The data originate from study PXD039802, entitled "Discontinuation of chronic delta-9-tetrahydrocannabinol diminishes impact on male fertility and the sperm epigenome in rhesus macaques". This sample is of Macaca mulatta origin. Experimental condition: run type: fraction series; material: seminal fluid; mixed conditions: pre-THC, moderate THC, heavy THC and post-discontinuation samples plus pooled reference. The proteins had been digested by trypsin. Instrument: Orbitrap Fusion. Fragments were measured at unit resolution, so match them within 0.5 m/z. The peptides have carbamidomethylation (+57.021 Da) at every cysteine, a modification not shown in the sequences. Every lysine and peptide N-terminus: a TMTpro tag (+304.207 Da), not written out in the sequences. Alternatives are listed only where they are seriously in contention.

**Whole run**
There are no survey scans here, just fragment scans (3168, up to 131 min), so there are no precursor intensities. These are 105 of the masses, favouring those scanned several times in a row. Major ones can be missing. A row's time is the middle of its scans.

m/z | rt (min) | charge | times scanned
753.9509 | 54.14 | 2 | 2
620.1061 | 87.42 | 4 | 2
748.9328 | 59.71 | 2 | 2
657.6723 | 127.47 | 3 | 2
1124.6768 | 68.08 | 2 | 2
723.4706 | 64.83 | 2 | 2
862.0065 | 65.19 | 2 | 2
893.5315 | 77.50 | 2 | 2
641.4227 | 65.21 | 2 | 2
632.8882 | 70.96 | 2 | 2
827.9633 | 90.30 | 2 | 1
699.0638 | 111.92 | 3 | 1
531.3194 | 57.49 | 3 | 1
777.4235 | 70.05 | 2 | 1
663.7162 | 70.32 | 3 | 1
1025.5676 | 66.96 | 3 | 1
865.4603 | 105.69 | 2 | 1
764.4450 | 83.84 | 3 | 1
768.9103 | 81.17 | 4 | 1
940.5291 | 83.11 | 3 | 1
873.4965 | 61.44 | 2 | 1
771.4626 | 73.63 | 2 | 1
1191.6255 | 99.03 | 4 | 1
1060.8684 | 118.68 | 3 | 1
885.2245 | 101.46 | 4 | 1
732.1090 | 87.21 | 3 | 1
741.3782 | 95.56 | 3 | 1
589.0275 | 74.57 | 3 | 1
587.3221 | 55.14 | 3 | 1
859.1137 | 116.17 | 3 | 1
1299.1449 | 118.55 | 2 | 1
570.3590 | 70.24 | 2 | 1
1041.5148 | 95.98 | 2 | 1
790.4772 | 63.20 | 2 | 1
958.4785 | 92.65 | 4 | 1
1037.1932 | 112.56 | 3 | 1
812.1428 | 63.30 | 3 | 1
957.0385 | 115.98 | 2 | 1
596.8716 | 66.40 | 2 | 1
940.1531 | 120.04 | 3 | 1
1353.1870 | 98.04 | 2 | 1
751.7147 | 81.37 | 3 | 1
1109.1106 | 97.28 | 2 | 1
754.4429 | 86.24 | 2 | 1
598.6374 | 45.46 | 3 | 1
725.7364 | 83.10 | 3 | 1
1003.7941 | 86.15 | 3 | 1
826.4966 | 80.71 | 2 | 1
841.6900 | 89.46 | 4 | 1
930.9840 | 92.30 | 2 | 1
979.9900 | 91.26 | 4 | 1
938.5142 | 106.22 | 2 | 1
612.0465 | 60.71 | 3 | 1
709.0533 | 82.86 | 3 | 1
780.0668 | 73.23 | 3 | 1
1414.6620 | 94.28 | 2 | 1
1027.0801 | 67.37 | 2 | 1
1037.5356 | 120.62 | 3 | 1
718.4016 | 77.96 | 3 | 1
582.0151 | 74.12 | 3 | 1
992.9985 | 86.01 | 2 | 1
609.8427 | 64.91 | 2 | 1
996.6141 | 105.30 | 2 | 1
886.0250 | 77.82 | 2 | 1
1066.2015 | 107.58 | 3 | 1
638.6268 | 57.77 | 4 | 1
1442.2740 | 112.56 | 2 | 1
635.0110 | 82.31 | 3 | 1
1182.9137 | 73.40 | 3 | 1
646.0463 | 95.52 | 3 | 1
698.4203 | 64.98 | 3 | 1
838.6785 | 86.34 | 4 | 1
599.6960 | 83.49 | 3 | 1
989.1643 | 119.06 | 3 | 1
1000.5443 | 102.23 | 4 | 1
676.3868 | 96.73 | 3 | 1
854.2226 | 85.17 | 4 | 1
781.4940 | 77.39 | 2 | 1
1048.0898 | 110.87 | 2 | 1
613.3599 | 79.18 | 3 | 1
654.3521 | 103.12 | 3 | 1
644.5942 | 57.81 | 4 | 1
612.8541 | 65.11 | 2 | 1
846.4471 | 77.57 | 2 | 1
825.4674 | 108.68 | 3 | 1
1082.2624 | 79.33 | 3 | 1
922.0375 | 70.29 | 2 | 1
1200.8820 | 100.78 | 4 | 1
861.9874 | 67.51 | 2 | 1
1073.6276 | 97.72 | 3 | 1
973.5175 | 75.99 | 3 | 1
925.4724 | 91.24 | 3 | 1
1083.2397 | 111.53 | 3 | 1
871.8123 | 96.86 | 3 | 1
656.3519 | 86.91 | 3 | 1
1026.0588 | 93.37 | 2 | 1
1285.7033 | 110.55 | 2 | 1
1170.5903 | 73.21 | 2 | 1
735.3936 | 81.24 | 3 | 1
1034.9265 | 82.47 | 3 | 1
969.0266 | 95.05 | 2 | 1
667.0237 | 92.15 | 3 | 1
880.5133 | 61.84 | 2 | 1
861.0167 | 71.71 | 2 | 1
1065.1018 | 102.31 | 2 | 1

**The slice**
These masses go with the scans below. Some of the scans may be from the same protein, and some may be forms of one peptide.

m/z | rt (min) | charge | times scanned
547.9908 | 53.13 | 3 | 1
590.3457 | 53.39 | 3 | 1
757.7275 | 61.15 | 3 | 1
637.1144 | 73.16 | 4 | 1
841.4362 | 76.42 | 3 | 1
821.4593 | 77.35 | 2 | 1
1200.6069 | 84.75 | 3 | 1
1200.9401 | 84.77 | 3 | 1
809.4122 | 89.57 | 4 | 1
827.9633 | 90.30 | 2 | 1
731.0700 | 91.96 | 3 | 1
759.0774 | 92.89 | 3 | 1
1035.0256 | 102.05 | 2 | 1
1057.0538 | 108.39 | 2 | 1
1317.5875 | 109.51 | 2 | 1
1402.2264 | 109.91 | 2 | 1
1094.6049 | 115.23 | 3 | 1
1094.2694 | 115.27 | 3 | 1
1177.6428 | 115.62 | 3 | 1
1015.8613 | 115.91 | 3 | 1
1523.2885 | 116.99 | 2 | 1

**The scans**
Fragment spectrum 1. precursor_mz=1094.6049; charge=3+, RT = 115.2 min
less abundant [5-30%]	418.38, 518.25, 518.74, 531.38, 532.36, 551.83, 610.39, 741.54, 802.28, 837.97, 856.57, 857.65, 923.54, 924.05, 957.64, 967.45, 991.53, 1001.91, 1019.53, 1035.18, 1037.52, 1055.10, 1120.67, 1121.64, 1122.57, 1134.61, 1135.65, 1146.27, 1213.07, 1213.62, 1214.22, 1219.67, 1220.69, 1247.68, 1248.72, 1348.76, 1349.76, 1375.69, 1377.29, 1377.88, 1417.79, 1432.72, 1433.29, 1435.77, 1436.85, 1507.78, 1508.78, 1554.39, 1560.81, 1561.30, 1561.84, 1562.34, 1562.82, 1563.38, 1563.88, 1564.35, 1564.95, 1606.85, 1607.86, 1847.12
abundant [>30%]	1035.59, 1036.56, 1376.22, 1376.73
Peak annotations:
* 1035.59 = y6
* 518.25 = y6++
* 1134.61 = y7 +V
* 1247.68 = y8 +L
* 1376.73 = y9 +E
* 1507.78 = y10 +M
* 1606.85 = y11 +V
* 923.54 = y14++ +PAA
* 967.45 = y15++ +S
* 1213.62 = y19++
* 1375.69 = y22++ +PLD
* 1432.72 = y23++ +L
* 418.38 = b1 +L
* 531.38 = b2 +L
* 741.54 = b4 +PL
* 856.57 = b5 +D
* 957.64 = b6 +T
* 1120.67 = b7 +Y
* 1219.67 = b8 +V
* 1348.76 = b9 +E
* 1435.77 = b10 +S
* 837.97 = b13++ +PAA
* 1417.79 = b10-H2O
* 610.39 = b3-H2O or b8++
* 532.36 = b2 13C
* 1036.56 = y6 13C
* 1220.69 = b8 13C
* 1248.72 = y8 13C
* 1508.78 = y10 13C
* 1607.86 = y11 13C
Assignment: LLPLDTYVESPAAVMELVPSDKER with an M+1 precursor (near certain, 99%)
From: Fucose mutarotase (C10orf125, H9EXQ0)

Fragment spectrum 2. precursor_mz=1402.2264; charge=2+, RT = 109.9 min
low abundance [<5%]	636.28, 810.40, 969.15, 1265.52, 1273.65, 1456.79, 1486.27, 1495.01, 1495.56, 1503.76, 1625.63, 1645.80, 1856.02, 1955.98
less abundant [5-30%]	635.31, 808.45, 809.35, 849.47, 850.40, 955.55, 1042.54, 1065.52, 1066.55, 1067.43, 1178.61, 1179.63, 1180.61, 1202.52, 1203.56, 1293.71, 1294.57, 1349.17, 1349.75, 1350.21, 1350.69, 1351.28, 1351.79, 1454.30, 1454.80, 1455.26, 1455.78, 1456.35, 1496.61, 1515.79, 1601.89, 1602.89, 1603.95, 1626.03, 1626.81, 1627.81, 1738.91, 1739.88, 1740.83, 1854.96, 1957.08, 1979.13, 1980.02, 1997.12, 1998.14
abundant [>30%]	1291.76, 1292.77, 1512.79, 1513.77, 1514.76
Peak annotations:
* 808.45 = y4
* 955.55 = y5 +F
* 1042.54 = y6 +S
* 1202.52 = y7 +C
* 1512.79 = y10 +PNV
* 1738.91 = y12 +LL
* 635.31 = b3 +SQD
* 849.47 = b5 +TI
* 1065.52 = b7 +TD
* 1178.61 = b8 +L
* 1291.76 = b9 +L
* 1601.89 = b12 +PNV
* 969.15 = y14-H2O++
* 1273.65 = b9-H2O
* 636.28 = b3 13C
* 809.35 = y4 13C
* 1066.55 = b7 13C
* 1179.63 = b8 13C
* 1602.89 = b12 13C
Assignment: SQDTITDLLPNVCSFPMEK (near certain, 99%)
From: Serine peptidase inhibitor, Kunitz type 3 (SPINT3, G7N4Q1)

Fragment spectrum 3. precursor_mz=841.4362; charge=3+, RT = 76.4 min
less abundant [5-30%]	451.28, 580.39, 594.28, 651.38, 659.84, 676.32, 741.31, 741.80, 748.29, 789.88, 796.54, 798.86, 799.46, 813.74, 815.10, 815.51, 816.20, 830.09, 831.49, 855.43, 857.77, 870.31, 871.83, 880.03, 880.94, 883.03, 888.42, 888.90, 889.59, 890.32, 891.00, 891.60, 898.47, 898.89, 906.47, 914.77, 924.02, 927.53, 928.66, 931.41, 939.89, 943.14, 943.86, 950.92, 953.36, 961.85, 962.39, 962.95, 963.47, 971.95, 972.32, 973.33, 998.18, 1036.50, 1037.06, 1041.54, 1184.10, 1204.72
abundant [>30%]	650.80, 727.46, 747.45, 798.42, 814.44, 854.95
Peak annotations:
* 451.28 = y1 +K
* 580.39 = y2 +E
* 727.46 = y3 +F
* 814.44 = y4 +S
* 927.53 = y5 +I
* 1041.54 = y6 +N
* 1204.72 = y7 +Y
* 888.42 = y12++
* 924.02 = y13++ +A
* 676.32 = b3 +YHA
* 747.45 = b4 +A
* 741.31 = b10++
* 798.42 = b11++ +N
* 854.95 = b12++ +I
* 898.47 = b13++ +S
* 972.32 = b14++ +F
* 1036.50 = b15++ +E
* 889.59 = b13-H2O++
* 962.95 = b14-H2O++
* 659.84 = b9++ or y8++
* 748.29 = b4 13C
Assignment: YHAAPCNSIYNISFEK (near certain, 99%)
From: Zona pellucida binding protein (ZPBP, A0A5F7Z7R6)

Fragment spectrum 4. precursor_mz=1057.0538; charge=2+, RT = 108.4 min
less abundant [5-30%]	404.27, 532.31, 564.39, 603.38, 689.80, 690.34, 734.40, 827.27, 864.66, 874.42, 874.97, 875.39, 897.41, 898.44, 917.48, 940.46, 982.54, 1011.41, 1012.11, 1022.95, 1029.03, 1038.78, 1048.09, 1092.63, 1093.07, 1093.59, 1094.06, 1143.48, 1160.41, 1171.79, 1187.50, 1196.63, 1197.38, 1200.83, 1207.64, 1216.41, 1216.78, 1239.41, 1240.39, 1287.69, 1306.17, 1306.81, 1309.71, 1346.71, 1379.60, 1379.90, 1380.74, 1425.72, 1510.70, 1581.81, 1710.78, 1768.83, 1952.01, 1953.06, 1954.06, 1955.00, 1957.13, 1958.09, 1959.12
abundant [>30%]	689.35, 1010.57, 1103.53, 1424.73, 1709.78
Peak annotations:
* 689.35 = y7
* 917.48 = y9 +ID
* 1103.53 = y10 +W
* 1379.60 = y12 +YI
* 1510.70 = y13 +M
* 1581.81 = y14 +A
* 1709.78 = y15 +Q
* 404.27 = b1 +V
* 532.31 = b2 +Q
* 603.38 = b3 +A
* 734.40 = b4 +M
* 897.41 = b5 +Y
* 1010.57 = b6 +I
* 1196.63 = b7 +W
* 1309.71 = b8 +I
* 1424.73 = b9 +D
* 1768.83 = b13
* 982.54 = a6
* 1048.09 = precursor-H2O++
* 898.44 = b5 13C
* 1011.41 = b6 13C
* 1425.72 = b9 13C
* 1710.78 = y15 13C
Assignment: VQAMYIWIDGTGEGLR (near certain, 99%)
From: Glutamine synthetase (GLUL, F7CAM5)

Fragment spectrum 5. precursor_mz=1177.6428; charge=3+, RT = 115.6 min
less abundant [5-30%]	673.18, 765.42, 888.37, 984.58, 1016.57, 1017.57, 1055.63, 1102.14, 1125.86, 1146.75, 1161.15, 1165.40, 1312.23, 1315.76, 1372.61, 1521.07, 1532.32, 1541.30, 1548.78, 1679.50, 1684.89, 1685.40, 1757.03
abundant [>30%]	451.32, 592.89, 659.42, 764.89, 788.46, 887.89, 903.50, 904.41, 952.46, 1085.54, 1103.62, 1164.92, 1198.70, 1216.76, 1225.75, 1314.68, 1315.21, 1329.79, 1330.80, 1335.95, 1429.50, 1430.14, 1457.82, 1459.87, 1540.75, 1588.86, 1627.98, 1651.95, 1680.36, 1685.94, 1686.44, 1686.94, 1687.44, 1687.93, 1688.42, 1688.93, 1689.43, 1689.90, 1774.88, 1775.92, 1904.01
Peak annotations:
* 451.32 = y1 +K
* 984.58 = y3 +TK
* 1055.63 = y4 +A
* 592.89 = y5++ +E
* 1459.87 = y7 +CD
* 1588.86 = y8 +E
* 1774.88 = y9 +W
* 888.37 = y9++
* 1904.01 = y10 +E
* 1314.68 = y17++
* 1372.61 = y18++ +D
* 659.42 = b3 +LQL
* 788.46 = b4 +E
* 903.50 = b5 +D
* 1016.57 = b6 +L
* 1103.62 = b7 +S
* 1216.76 = b8 +L
* 1329.79 = b9 +I
* 1457.82 = b10 +Q
* 764.89 = b11++ +A
* 1627.98 = b12 +V
* 1757.03 = b13 +E
* 1540.75 = b21++
* 1198.70 = b8-H2O
* 1548.78 = y21-NH3++ or y21-H2O++
* 904.41 = b5 13C
* 1330.80 = b9 13C
* 1775.92 = y9 13C
Assignment: LQLEDLSLIQAVEWECDEATKK (near certain, 99%)
From: Semaphorin-5A (SEMA5A, F6TR62)

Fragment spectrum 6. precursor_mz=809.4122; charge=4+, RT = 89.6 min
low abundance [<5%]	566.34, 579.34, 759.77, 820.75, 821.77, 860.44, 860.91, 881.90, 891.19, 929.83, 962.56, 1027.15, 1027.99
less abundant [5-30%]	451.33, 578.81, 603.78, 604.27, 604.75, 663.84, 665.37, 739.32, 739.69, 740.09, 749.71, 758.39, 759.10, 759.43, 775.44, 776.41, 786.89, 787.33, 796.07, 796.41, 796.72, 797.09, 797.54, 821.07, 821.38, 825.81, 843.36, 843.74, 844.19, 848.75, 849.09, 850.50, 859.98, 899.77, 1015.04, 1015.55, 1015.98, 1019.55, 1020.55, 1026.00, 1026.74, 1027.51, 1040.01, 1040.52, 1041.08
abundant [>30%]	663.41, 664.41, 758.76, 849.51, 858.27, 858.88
Peak annotations:
* 451.33 = y1 +K
* 566.34 = y2 +D
* 663.41 = y3 +P
* 849.51 = y4 +W
* 962.56 = y5 +L
* 1019.55 = y6 +G
* 860.44 = y11++
* 1015.04 = y14++ +PPD
* 775.44 = b4
* 603.78 = b7++ +CRD
* 1040.01 = b14++
* 739.69 = b15+++ +H
* 796.41 = b17+++ +GL
* 858.27 = b18+++ +W
* 758.39 = b10++ or b4-NH3
* 776.41 = b4 13C
* 850.50 = y4 13C
* 1020.55 = y6 13C
Assignment: IQNDCRDPPDYWTIHGLWPDK (near certain, 99%)
From: Ribonuclease T2 (RNASET2, F7ASF6)

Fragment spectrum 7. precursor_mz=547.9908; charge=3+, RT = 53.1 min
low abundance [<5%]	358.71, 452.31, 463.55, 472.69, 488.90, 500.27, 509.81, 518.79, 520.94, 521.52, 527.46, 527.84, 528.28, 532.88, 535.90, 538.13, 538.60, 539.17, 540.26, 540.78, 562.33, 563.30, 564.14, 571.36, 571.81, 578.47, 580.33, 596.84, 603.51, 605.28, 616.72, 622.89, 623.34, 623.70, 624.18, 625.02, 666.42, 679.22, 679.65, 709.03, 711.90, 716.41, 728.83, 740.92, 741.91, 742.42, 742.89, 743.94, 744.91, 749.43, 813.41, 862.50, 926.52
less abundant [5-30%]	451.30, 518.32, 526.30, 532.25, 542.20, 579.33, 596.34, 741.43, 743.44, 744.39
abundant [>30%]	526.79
Peak annotations:
* 451.30 = y1 +K
* 579.33 = y2 +Q
* 716.41 = y3 +H
* 666.42 = b3 +VYV
* 813.41 = b4 +M(ox)
* 926.52 = b5 +L
* 532.25 = b6++ +H
* 596.34 = b7++ +Q
* 542.20 = precursor-H2O+++
* 452.31 = y1 13C
* 580.33 = y2 13C
Assignment: VYVM(ox)LHQK (near certain, 99%)
From: Zona pellucida binding protein (ZPBP, A0A5F7Z7R6)

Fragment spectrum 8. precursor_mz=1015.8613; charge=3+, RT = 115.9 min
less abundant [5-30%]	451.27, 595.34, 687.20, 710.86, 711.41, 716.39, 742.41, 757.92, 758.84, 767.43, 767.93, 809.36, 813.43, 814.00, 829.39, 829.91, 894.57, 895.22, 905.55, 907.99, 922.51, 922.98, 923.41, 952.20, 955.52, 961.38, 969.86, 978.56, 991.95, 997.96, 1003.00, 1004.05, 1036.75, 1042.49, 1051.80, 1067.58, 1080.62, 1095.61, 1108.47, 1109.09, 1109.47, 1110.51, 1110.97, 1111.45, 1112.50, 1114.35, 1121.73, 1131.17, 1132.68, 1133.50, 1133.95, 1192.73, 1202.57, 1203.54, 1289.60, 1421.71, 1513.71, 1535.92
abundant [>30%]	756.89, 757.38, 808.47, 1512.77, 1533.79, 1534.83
Relative to scan 2, this peptide measures about 242.12 Da heavier. Shared peaks include that scan's y4, y5, y6, y7 and y10. Moved by the same mass: scan 2's b9 to 1533.79 (b11 here).
Peak annotations:
* 451.27 = y1 +K
* 711.41 = y3 +ME
* 808.47 = y4 +P
* 955.52 = y5 +F
* 1042.49 = y6 +S
* 1202.57 = y7 +C
* 1512.77 = y10 +PNV
* 756.89 = y10++
* 813.43 = y11++ +L
* 1192.73 = b8
* 710.86 = b10++ +DL
* 1533.79 = b11 +L
* 767.43 = b11++
* 922.51 = b14++ +PNV
* 1003.00 = b15++ +C
* 1110.51 = b17-H2O++
* 809.36 = y4 13C
* 1203.54 = y7 13C
* 1513.71 = y10 13C
* 1534.83 = b11 13C
Assignment: ELSQDTITDLLPNVCSFPMEK (near certain, 99%)
From: Serine peptidase inhibitor, Kunitz type 3 (SPINT3, G7N4Q1)

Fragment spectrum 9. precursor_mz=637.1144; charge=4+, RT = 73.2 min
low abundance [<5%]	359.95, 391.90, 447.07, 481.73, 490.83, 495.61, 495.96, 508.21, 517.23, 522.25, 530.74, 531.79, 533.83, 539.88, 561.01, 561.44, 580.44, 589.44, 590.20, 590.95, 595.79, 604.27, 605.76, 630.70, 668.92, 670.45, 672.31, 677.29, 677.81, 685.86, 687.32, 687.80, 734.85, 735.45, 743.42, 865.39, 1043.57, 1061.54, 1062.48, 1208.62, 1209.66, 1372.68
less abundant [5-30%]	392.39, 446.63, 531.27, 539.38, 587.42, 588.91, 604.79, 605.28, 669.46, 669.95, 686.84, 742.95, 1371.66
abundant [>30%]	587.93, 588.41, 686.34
Peak annotations:
* 490.83 = y3++ +PKK
* 539.38 = y4++ +P
* 587.93 = y5++ +P
* 669.46 = y6++ +Y
* 742.95 = y7++ +F
* 1061.54 = b7
* 531.27 = b7++
* 1208.62 = b8 +F
* 604.79 = b8++
* 1371.66 = b9 +Y
* 686.34 = b9++
* 522.25 = b7-H2O++
* 595.79 = b8-H2O++
* 677.29 = b9-H2O++
* 1062.48 = b7 13C
* 1209.66 = b8 13C
* 1372.68 = b9 13C
Assignment: VCEDGPVFYPPPKK (near certain, 99%)
From: Ribonuclease T2 (RNASET2, F7ASF6)

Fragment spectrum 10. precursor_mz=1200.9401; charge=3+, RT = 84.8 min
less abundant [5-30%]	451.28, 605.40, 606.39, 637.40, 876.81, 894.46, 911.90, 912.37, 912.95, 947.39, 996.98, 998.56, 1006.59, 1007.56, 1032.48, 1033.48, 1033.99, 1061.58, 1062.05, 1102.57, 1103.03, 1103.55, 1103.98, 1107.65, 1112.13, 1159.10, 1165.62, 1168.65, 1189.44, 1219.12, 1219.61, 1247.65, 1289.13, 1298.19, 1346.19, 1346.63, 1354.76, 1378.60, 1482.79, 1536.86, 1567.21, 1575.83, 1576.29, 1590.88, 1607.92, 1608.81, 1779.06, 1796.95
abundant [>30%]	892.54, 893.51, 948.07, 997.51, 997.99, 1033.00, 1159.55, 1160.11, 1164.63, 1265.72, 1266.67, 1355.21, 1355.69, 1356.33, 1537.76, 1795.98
Peak annotations:
* 451.28 = y1 +K
* 637.40 = y2 +W
* 892.54 = y5 +PGT
* 1006.59 = y6 +N
* 1107.65 = y7 +T
* 1164.63 = y8 +G
* 1265.72 = y9 +T
* 1378.60 = y10 +L
* 1536.86 = y12 +GT
* 1607.92 = y13 +A
* 876.81 = b11++
* 912.37 = b12++ +A
* 948.07 = b13++ +A
* 997.51 = b14++ +V
* 1033.00 = b15++ +A
* 1061.58 = b16++ +G
* 1112.13 = b17++ +T
* 1168.65 = b18++ +L
* 1219.12 = b19++ +T
* 1298.19 = b21++ +GT
* 1355.21 = b22++ +N
* 1482.79 = b25++ +PGT
* 1575.83 = b26++ +W
* 1103.03 = b17-H2O++
* 1159.55 = b18-H2O++
* 1289.13 = b21-H2O++
* 1346.19 = b22-H2O++
* 1247.65 = b20++ or y9-H2O
* 893.51 = y5 13C
* 1007.56 = y6 13C
* 1165.62 = y8 13C
* 1266.67 = y9 13C
Assignment: VQNHCQEPYYQ(deam)AAVAGTLTGTNPGTWK (toss-up, 45%); else VQN(deam)HCQEPYYQAAVAGTLTGTNPGTWK (long shot, 20%); else VQNHCQ(deam)EPYYQAAVAGTLTGTNPGTWK (long shot, 10%); else VQ(deam)NHCQEPYYQAAVAGTLTGTNPGTWK (long shot, 10%)
The fragments leave the site open.
From: Complement C1r subcomponent-like protein (C1RL, H9EXP2)

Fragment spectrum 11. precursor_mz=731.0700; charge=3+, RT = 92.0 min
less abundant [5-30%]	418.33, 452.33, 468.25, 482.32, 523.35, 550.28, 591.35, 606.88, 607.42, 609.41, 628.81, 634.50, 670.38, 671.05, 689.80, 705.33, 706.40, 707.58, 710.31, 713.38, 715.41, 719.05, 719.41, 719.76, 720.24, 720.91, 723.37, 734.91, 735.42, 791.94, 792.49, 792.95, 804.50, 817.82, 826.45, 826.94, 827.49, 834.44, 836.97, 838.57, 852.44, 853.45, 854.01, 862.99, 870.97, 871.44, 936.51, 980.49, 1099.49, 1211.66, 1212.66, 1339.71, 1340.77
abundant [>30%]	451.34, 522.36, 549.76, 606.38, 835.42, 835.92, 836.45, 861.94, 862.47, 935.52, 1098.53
Peak annotations:
* 451.34 = y1 +K
* 522.36 = y2 +A
* 609.41 = y3 +S
* 723.37 = y4 +N
* 852.44 = y5 +E
* 980.49 = y6 +Q
* 628.81 = y8++ +YL
* 418.33 = b1 +I
* 634.50 = b3 +SE
* 804.50 = b5 +GL
* 935.52 = b6 +M
* 1098.53 = b7 +Y
* 549.76 = b7++
* 1211.66 = b8 +L
* 1339.71 = b9 +Q
* 670.38 = b9++
* 734.91 = b10++ +E
* 791.94 = b11++ +N
* 835.42 = b12++ +S
* 871.44 = b13++ +A
* 591.35 = y3-H2O
* 705.33 = y4-H2O
* 706.40 = y4-NH3
* 834.44 = y5-H2O
* 826.45 = b12-H2O++
* 861.94 = b13-H2O++
* 606.38 = a3 or b8++
* 452.33 = y1 13C
* 523.35 = y2 13C
* 707.58 = y4-NH3 13C
* 936.51 = b6 13C
* 1099.49 = b7 13C
* 1212.66 = b8 13C
* 1340.77 = b9 13C
Assignment: ISEGLMYLQENSAK (near certain, 99%)
From: Glypican 2 (GPC2, A0A5F7ZVR8)

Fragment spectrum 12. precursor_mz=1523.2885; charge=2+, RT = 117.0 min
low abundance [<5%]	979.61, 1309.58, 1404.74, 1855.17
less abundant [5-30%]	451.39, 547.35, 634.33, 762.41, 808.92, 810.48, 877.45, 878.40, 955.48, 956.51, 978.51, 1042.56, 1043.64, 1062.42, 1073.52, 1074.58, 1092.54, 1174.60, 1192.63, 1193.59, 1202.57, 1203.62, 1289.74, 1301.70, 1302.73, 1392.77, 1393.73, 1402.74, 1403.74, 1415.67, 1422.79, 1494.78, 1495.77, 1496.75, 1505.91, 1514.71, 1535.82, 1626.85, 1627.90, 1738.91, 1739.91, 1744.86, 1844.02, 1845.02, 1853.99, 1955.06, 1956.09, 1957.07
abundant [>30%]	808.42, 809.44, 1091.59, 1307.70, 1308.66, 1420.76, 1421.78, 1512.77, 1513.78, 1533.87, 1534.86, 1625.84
The same neutral mass as scan 8, at another charge. The peaks in common include scan 8's b8, b11, y1, y4, y5, y6, y7 and y10.
Peak annotations:
* 451.39 = y1 +K
* 808.42 = y4 +PME
* 955.48 = y5 +F
* 1042.56 = y6 +S
* 1202.57 = y7 +C
* 1301.70 = y8 +V
* 1415.67 = y9 +N
* 1512.77 = y10 +P
* 1625.84 = y11 +L
* 1738.91 = y12 +L
* 1853.99 = y13 +D
* 1955.06 = y14 +T
* 547.35 = b2 +EL
* 634.33 = b3 +S
* 762.41 = b4 +Q
* 877.45 = b5 +D
* 978.51 = b6 +T
* 1091.59 = b7 +I
* 1192.63 = b8 +T
* 1307.70 = b9 +D
* 1420.76 = b10 +L
* 1533.87 = b11 +L
* 1744.86 = b13 +PN
* 1844.02 = b14 +V
* 1494.78 = y10-H2O
* 1495.77 = y10-NH3
* 1073.52 = b7-H2O
* 1174.60 = b8-H2O
* 1289.74 = b9-H2O
* 1402.74 = b10-H2O
* 1392.77 = a10
* 1505.91 = a11
* 878.40 = b5 13C
* 956.51 = y5 13C
* 979.61 = b6 13C
* 1043.64 = y6 13C
* 1092.54 = b7 13C
* 1193.59 = b8 13C
* 1203.62 = y7 13C
* 1302.73 = y8 13C
* 1308.66 = b9 13C
* 1421.78 = b10 13C
* 1496.75 = y10-NH3 13C
* 1513.78 = y10 13C
* 1534.86 = b11 13C
* 1626.85 = y11 13C
* 1739.91 = y12 13C
* 1845.02 = b14 13C
* 1855.17 = y13 13C
* 1956.09 = y14 13C
Assignment: ELSQDTITDLLPNVCSFPMEK (near certain, 99%)
From: Serine peptidase inhibitor, Kunitz type 3 (SPINT3, G7N4Q1)

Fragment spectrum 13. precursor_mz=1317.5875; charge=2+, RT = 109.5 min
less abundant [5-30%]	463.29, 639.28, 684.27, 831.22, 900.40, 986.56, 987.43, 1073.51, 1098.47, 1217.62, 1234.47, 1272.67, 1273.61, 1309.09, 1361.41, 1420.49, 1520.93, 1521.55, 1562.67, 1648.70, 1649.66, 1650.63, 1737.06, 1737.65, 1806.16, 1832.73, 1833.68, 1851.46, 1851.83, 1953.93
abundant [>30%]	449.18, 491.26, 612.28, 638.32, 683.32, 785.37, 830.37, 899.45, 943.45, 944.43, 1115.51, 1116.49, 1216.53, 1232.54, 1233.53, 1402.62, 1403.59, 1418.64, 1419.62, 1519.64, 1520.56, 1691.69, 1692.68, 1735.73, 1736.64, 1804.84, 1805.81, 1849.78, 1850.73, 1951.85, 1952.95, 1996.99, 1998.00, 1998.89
Peak annotations:
* 449.18 = y4
* 612.28 = y5 +Y
* 683.32 = y6 +A
* 830.37 = y7 +F
* 943.45 = y8 +L
* 1232.54 = y10 +CE
* 1418.64 = y12 +GE
* 1519.64 = y13 +T
* 1648.70 = y14 +E
* 1735.73 = y15 +S
* 1849.78 = y16 +N
* 1996.99 = y17 +F
* 491.26 = b1 +W
* 638.32 = b2 +F
* 785.37 = b3 +F
* 899.45 = b4 +N
* 986.56 = b5 +S
* 1115.51 = b6 +E
* 1216.53 = b7 +T
* 1273.61 = b8 +G
* 1402.62 = b9 +E
* 1562.67 = b10 +C
* 1691.69 = b11 +E
* 1804.84 = b12 +L
* 1951.85 = b13 +F
* 1832.73 = y16-NH3
* 1098.47 = b6-NH3
* 463.29 = a1
* 639.28 = b2 13C
* 684.27 = y6 13C
* 831.22 = y7 13C
* 900.40 = b4 13C
* 944.43 = y8 13C
* 1116.49 = b6 13C
* 1217.62 = b7 13C
* 1233.53 = y10 13C
* 1403.59 = b9 13C
* 1419.62 = y12 13C
* 1520.56 = y13 13C
* 1649.66 = y14 13C
* 1736.64 = y15 13C
* 1805.81 = b12 13C
* 1833.68 = y16-NH3 13C
* 1850.73 = y16 13C
* 1998.00 = y17 13C
Assignment: WFFNSETGECELFAYGGCR (near certain, 99%)
From: Serine peptidase inhibitor, Kunitz type 3 (SPINT3, G7N4Q1)

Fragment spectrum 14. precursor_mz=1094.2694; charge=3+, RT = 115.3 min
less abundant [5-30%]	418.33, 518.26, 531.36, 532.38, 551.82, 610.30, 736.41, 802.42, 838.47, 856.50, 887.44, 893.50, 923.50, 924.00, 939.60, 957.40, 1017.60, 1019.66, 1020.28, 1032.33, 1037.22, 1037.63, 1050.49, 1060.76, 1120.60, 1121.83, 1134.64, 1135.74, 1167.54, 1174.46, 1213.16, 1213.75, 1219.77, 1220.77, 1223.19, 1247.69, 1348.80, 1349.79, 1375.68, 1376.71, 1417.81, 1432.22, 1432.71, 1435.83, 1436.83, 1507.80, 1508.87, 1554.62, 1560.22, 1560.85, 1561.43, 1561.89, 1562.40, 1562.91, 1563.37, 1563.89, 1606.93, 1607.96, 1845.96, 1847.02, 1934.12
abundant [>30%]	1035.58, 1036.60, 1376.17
Peak annotations:
* 736.41 = y3 +KER
* 1035.58 = y6 +PSD
* 518.26 = y6++
* 1134.64 = y7 +V
* 1247.69 = y8 +L
* 1376.71 = y9 +E
* 1507.80 = y10 +M
* 1606.93 = y11 +V
* 1845.96 = y14 +PAA
* 924.00 = y14++
* 1213.16 = y19++
* 1376.17 = y22++ +PLD
* 1432.71 = y23++ +L
* 418.33 = b1 +L
* 531.36 = b2 +L
* 856.50 = b5 +PLD
* 1120.60 = b7 +TY
* 1219.77 = b8 +V
* 1348.80 = b9 +E
* 1435.83 = b10 +S
* 802.42 = b12++ +PA
* 887.44 = b14++ +AV
* 939.60 = b6-H2O
* 1417.81 = b10-H2O
* 532.38 = b2 13C
* 1036.60 = y6 13C
* 1135.74 = y7 13C
* 1220.77 = b8 13C
* 1349.79 = b9 13C
* 1436.83 = b10 13C
* 1508.87 = y10 13C
* 1607.96 = y11 13C
* 1847.02 = y14 13C
Assignment: LLPLDTYVESPAAVMELVPSDKER (near certain, 99%)
From: Fucose mutarotase (C10orf125, H9EXQ0)

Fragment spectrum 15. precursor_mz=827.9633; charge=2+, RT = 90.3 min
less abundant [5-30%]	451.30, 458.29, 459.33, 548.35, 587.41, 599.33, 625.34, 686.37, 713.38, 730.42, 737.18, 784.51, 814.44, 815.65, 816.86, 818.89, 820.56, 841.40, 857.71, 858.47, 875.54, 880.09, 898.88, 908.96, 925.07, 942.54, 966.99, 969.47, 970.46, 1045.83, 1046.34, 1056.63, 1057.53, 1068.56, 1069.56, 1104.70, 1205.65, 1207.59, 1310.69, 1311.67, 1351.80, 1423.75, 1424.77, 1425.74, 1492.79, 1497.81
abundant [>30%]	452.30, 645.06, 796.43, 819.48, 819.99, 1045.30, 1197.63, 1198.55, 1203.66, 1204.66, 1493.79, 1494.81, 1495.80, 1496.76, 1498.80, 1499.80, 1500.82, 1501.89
Peak annotations:
* 458.29 = y4
* 587.41 = y5 +E
* 686.37 = y6 +V
* 814.44 = y7 +Q
* 942.54 = y8 +Q
* 1056.63 = y9 +N
* 1203.66 = y10 +F
* 452.30 = b1 +F
* 599.33 = b2 +F
* 713.38 = b3 +N
* 841.40 = b4 +Q
* 969.47 = b5 +Q
* 1068.56 = b6 +V
* 1197.63 = b7 +E
* 1310.69 = b8 +I
* 1423.75 = b9 +L
* 818.89 = precursor-H2O++
* 1204.66 = y10 13C
Assignment: FFNQQVEILGR (near certain, 99%)
From: Zona pellucida binding protein (ZPBP, A0A5F7Z7R6)

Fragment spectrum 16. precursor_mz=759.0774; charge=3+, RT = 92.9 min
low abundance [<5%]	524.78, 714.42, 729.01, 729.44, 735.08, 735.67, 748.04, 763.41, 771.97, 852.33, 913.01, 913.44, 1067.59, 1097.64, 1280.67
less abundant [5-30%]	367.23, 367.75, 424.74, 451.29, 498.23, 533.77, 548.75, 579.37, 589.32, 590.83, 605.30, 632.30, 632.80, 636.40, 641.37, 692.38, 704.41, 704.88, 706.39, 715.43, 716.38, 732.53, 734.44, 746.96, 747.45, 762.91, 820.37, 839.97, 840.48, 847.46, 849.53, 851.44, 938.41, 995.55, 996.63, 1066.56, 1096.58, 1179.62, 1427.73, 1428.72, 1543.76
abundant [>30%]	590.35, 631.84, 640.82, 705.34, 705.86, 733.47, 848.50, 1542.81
Peak annotations:
* 451.29 = y1 +K
* 579.37 = y2 +Q
* 636.40 = y3 +G
* 733.47 = y4 +P
* 367.23 = y4++
* 848.50 = y5 +D
* 424.74 = y5++
* 995.55 = y6 +F
* 498.23 = y6++
* 1096.58 = y7 +T
* 548.75 = y7++
* 605.30 = y8++ +L
* 589.32 = b3 +NAV
* 704.41 = b4 +D
* 851.44 = b5 +F
* 938.41 = b6 +S
* 1066.56 = b7 +Q
* 533.77 = b7++
* 1179.62 = b8 +L
* 590.35 = b8++
* 1280.67 = b9 +T
* 640.82 = b9++
* 1427.73 = b10 +F
* 714.42 = b10++
* 1542.81 = b11 +D
* 771.97 = b11++
* 820.37 = b12++ +P
* 913.01 = b14++ +GQ
* 715.43 = y4-H2O
* 716.38 = y4-NH3
* 524.78 = b7-H2O++
* 631.84 = b9-H2O++
* 705.34 = b10-H2O++
* 762.91 = b11-H2O++
* 839.97 = b13-H2O++
* 734.44 = y4 13C
* 849.53 = y5 13C
* 852.33 = b5 13C
* 996.63 = y6 13C
* 1067.59 = b7 13C
* 1097.64 = y7 13C
* 1428.72 = b10 13C
* 1543.76 = b11 13C
Assignment: NAVDFSQLTFDPGQK (near certain, 99%)
From: Semaphorin-5A (SEMA5A, F6TR62)

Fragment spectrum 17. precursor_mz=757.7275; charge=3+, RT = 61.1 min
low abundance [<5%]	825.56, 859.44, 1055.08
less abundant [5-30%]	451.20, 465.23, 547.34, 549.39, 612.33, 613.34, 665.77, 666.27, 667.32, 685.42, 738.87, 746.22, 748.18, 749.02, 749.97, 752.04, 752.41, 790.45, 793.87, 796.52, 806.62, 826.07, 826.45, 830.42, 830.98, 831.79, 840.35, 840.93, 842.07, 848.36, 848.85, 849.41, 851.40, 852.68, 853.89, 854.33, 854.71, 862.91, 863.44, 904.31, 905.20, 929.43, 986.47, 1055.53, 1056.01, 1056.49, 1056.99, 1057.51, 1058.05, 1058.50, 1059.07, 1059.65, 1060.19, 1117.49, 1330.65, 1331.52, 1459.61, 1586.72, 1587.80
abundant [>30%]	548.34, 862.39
Peak annotations:
* 451.20 = y1 +K
* 548.34 = y2 +P
* 685.42 = y3 +H
* 830.42 = y12++
* 465.23 = b1 +C
* 612.33 = b2 +F
* 929.43 = b5 +PGY
* 986.47 = b6 +G
* 1117.49 = b7 +M
* 1330.65 = b9 +NV
* 665.77 = b9++
* 1586.72 = b11 +QQ
* 793.87 = b11++
* 862.39 = b12++ +H
* 796.52 = y4-NH3
* 853.89 = b12-NH3++ or b12-H2O++
* 549.39 = y2 13C
* 613.34 = b2 13C
* 1331.52 = b9 13C
* 1587.80 = b11 13C
Assignment: CFPGYGMNVQQHPK (near certain, 99%)
From: Zona pellucida binding protein (ZPBP, A0A5F7Z7R6)

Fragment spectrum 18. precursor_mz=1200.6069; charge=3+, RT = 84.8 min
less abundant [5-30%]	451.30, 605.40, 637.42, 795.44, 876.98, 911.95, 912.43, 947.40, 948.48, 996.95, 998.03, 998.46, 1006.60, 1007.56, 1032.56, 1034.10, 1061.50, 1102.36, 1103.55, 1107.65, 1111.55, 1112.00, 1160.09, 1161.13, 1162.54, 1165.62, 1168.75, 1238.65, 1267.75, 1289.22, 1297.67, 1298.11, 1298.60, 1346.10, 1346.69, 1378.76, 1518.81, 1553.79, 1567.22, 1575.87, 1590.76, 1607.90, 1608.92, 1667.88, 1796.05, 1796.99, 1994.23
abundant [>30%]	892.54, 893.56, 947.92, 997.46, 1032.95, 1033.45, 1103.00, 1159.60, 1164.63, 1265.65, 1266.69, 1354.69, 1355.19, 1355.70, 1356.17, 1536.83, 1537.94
Peak annotations:
* 451.30 = y1 +K
* 637.42 = y2 +W
* 795.44 = y4 +GT
* 892.54 = y5 +P
* 1006.60 = y6 +N
* 1107.65 = y7 +T
* 1164.63 = y8 +G
* 1265.65 = y9 +T
* 1378.76 = y10 +L
* 1536.83 = y12 +GT
* 1607.90 = y13 +A
* 911.95 = b12++
* 947.92 = b13++ +A
* 997.46 = b14++ +V
* 1032.95 = b15++ +A
* 1111.55 = b17++ +GT
* 1298.11 = b21++
* 1354.69 = b22++ +N
* 1518.81 = y12-H2O
* 1061.50 = b16++ or y18-H2O++
* 1346.10 = b22-NH3++ or b22-H2O++
* 893.56 = y5 13C
* 1007.56 = y6 13C
* 1165.62 = y8 13C
* 1266.69 = y9 13C
* 1537.94 = y12 13C
* 1608.92 = y13 13C
Assignment: VQNHCQEPYYQAAVAGTLTGTNPGTWK (near certain, 99%)
From: Complement C1r subcomponent-like protein (C1RL, H9EXP2)

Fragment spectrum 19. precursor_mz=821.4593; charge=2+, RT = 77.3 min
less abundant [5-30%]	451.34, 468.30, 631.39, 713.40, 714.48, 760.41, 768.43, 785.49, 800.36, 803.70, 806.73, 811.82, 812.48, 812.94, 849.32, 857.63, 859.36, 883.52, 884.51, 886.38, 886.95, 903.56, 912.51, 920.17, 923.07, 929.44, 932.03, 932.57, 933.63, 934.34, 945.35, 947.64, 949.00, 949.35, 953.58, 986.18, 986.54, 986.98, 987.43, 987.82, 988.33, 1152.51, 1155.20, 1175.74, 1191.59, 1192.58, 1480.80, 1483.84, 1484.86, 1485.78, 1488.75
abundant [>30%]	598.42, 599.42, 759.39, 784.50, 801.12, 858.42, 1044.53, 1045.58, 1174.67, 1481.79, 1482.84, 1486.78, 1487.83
Peak annotations:
* 451.34 = y1 +K
* 598.42 = y2 +F
* 713.40 = y3 +D
* 784.50 = y4 +A
* 883.52 = y5 +V
* 1174.67 = y7 +YQ
* 468.30 = b1 +Y
* 631.39 = b2 +Y
* 759.39 = b3 +Q
* 858.42 = b4 +V
* 929.44 = b5 +A
* 1044.53 = b6 +D
* 1191.59 = b7 +F
* 912.51 = b5-NH3
* 812.48 = precursor-H2O++
* 599.42 = y2 13C
* 714.48 = y3 13C
* 760.41 = b3 13C
* 785.49 = y4 13C
* 859.36 = b4 13C
* 1045.58 = b6 13C
* 1175.74 = y7 13C
Assignment: YYQVADFK (near certain, 99%)
From: Ribonuclease T2 (RNASET2, F7ASF6)

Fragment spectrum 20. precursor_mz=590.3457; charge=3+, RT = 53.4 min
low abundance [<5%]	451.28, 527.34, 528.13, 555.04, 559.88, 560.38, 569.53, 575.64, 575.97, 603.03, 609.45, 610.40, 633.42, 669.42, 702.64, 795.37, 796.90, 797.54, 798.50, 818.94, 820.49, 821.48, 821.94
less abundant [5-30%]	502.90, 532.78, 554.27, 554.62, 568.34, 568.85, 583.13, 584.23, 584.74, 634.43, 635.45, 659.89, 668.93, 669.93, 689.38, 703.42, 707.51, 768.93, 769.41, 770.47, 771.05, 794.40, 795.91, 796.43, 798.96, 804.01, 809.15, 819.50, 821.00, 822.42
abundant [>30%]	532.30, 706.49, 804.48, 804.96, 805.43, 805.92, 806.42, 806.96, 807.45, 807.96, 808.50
Peak annotations:
* 451.28 = y1 +K
* 706.49 = y4 +PGT
* 568.34 = y7++ +CLR
* 634.43 = b3 +SLE
* 794.40 = b4 +C
* 532.30 = b6++ +LR
* 584.74 = precursor-H2O+++
* 635.45 = b3 13C
* 707.51 = y4 13C
* 795.37 = b4 13C
Assignment: SLECLRPGTK (very likely, 90%)
From: Group XIIA secretory phospholipase A2 (CFI, F7HTT9)

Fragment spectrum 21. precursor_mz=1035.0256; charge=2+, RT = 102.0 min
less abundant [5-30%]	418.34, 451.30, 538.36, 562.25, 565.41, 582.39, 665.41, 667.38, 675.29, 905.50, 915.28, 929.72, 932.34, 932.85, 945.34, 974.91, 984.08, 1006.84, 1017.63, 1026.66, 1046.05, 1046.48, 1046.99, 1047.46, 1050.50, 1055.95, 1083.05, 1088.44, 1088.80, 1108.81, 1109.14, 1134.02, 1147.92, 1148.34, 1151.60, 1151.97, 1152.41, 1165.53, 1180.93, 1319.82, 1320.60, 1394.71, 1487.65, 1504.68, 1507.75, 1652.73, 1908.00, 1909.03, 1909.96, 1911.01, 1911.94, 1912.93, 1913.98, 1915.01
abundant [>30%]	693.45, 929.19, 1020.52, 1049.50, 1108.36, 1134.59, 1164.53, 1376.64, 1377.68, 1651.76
Peak annotations:
* 562.25 = y5
* 675.29 = y6 +I
* 1049.50 = y9 +TCI
* 1164.53 = y10 +D
* 1376.64 = y12 +PD
* 1504.68 = y13 +Q
* 1651.76 = y14 +F
* 418.34 = b1 +L
* 565.41 = b2 +F
* 693.45 = b3 +Q
* 905.50 = b5 +PD
* 1020.52 = b6 +D
* 1394.71 = b9 +TCI
* 1507.75 = b10 +I
* 1487.65 = y13-NH3
* 665.41 = a3
* 1050.50 = y9 13C
* 1165.53 = y10 13C
* 1377.68 = y12 13C
* 1652.73 = y14 13C
Assignment: LFQPDDTCIISGWGR (near certain, 99%)
From: Group XIIA secretory phospholipase A2 (CFI, F7HTT9)

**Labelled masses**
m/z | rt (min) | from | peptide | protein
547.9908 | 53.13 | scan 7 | VYVM(ox)LHQK | ZPBP
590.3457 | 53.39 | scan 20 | SLECLRPGTK | CFI
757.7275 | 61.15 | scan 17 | CFPGYGMNVQQHPK | ZPBP
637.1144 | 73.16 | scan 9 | VCEDGPVFYPPPKK | RNASET2
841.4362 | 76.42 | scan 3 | YHAAPCNSIYNISFEK | ZPBP
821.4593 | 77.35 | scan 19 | YYQVADFK | RNASET2
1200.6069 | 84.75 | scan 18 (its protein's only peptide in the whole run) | VQNHCQEPYYQAAVAGTLTGTNPGTWK | C1RL (rests on one peptide)
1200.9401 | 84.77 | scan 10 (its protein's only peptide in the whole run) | VQNHCQEPYYQ(deam)AAVAGTLTGTNPGTWK (site uncertain) | C1RL (rests on one peptide)
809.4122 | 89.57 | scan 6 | IQNDCRDPPDYWTIHGLWPDK | RNASET2
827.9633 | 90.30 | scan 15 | FFNQQVEILGR | ZPBP
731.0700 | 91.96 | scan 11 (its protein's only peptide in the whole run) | ISEGLMYLQENSAK | GPC2 (rests on one peptide)
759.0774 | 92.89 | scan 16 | NAVDFSQLTFDPGQK | SEMA5A
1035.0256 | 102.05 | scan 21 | LFQPDDTCIISGWGR | CFI
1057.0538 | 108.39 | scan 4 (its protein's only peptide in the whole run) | VQAMYIWIDGTGEGLR | GLUL (rests on one peptide)
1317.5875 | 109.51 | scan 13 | WFFNSETGECELFAYGGCR | SPINT3
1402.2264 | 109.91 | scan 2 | SQDTITDLLPNVCSFPMEK | SPINT3
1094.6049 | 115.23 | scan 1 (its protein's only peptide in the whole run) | LLPLDTYVESPAAVMELVPSDKER with an M+1 precursor | C10orf125 (rests on one peptide)
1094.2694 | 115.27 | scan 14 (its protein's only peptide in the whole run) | LLPLDTYVESPAAVMELVPSDKER | C10orf125 (rests on one peptide)
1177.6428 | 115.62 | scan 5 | LQLEDLSLIQAVEWECDEATKK | SEMA5A
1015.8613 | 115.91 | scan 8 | ELSQDTITDLLPNVCSFPMEK | SPINT3
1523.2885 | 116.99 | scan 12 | ELSQDTITDLLPNVCSFPMEK | SPINT3

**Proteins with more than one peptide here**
- Scans 2, 8, 12 and 13: 3 peptides of Serine peptidase inhibitor, Kunitz type 3 (SPINT3, G7N4Q1). These scans cover residues 22-42 and 52-70 of its 89 residues.
- Scans 3, 7, 15 and 17: 4 peptides of Zona pellucida binding protein (ZPBP, A0A5F7Z7R6). These scans cover residues 72-79, 177-192, 288-298 and 321-334 of its 370 residues.
- Scans 5 and 16: 2 peptides of Semaphorin-5A (SEMA5A, F6TR62). These scans cover residues 54-68 and 81-102 of its 1080 residues.
- Scans 6, 9 and 19: 3 peptides of Ribonuclease T2 (RNASET2, F7ASF6). These scans cover residues 51-71, 162-169 and 240-253 of its 256 residues.
- Scans 20 and 21: 2 peptides of Group XIIA secretory phospholipase A2 (CFI, F7HTT9). These scans cover residues 90-99 and 459-473 of its 630 residues.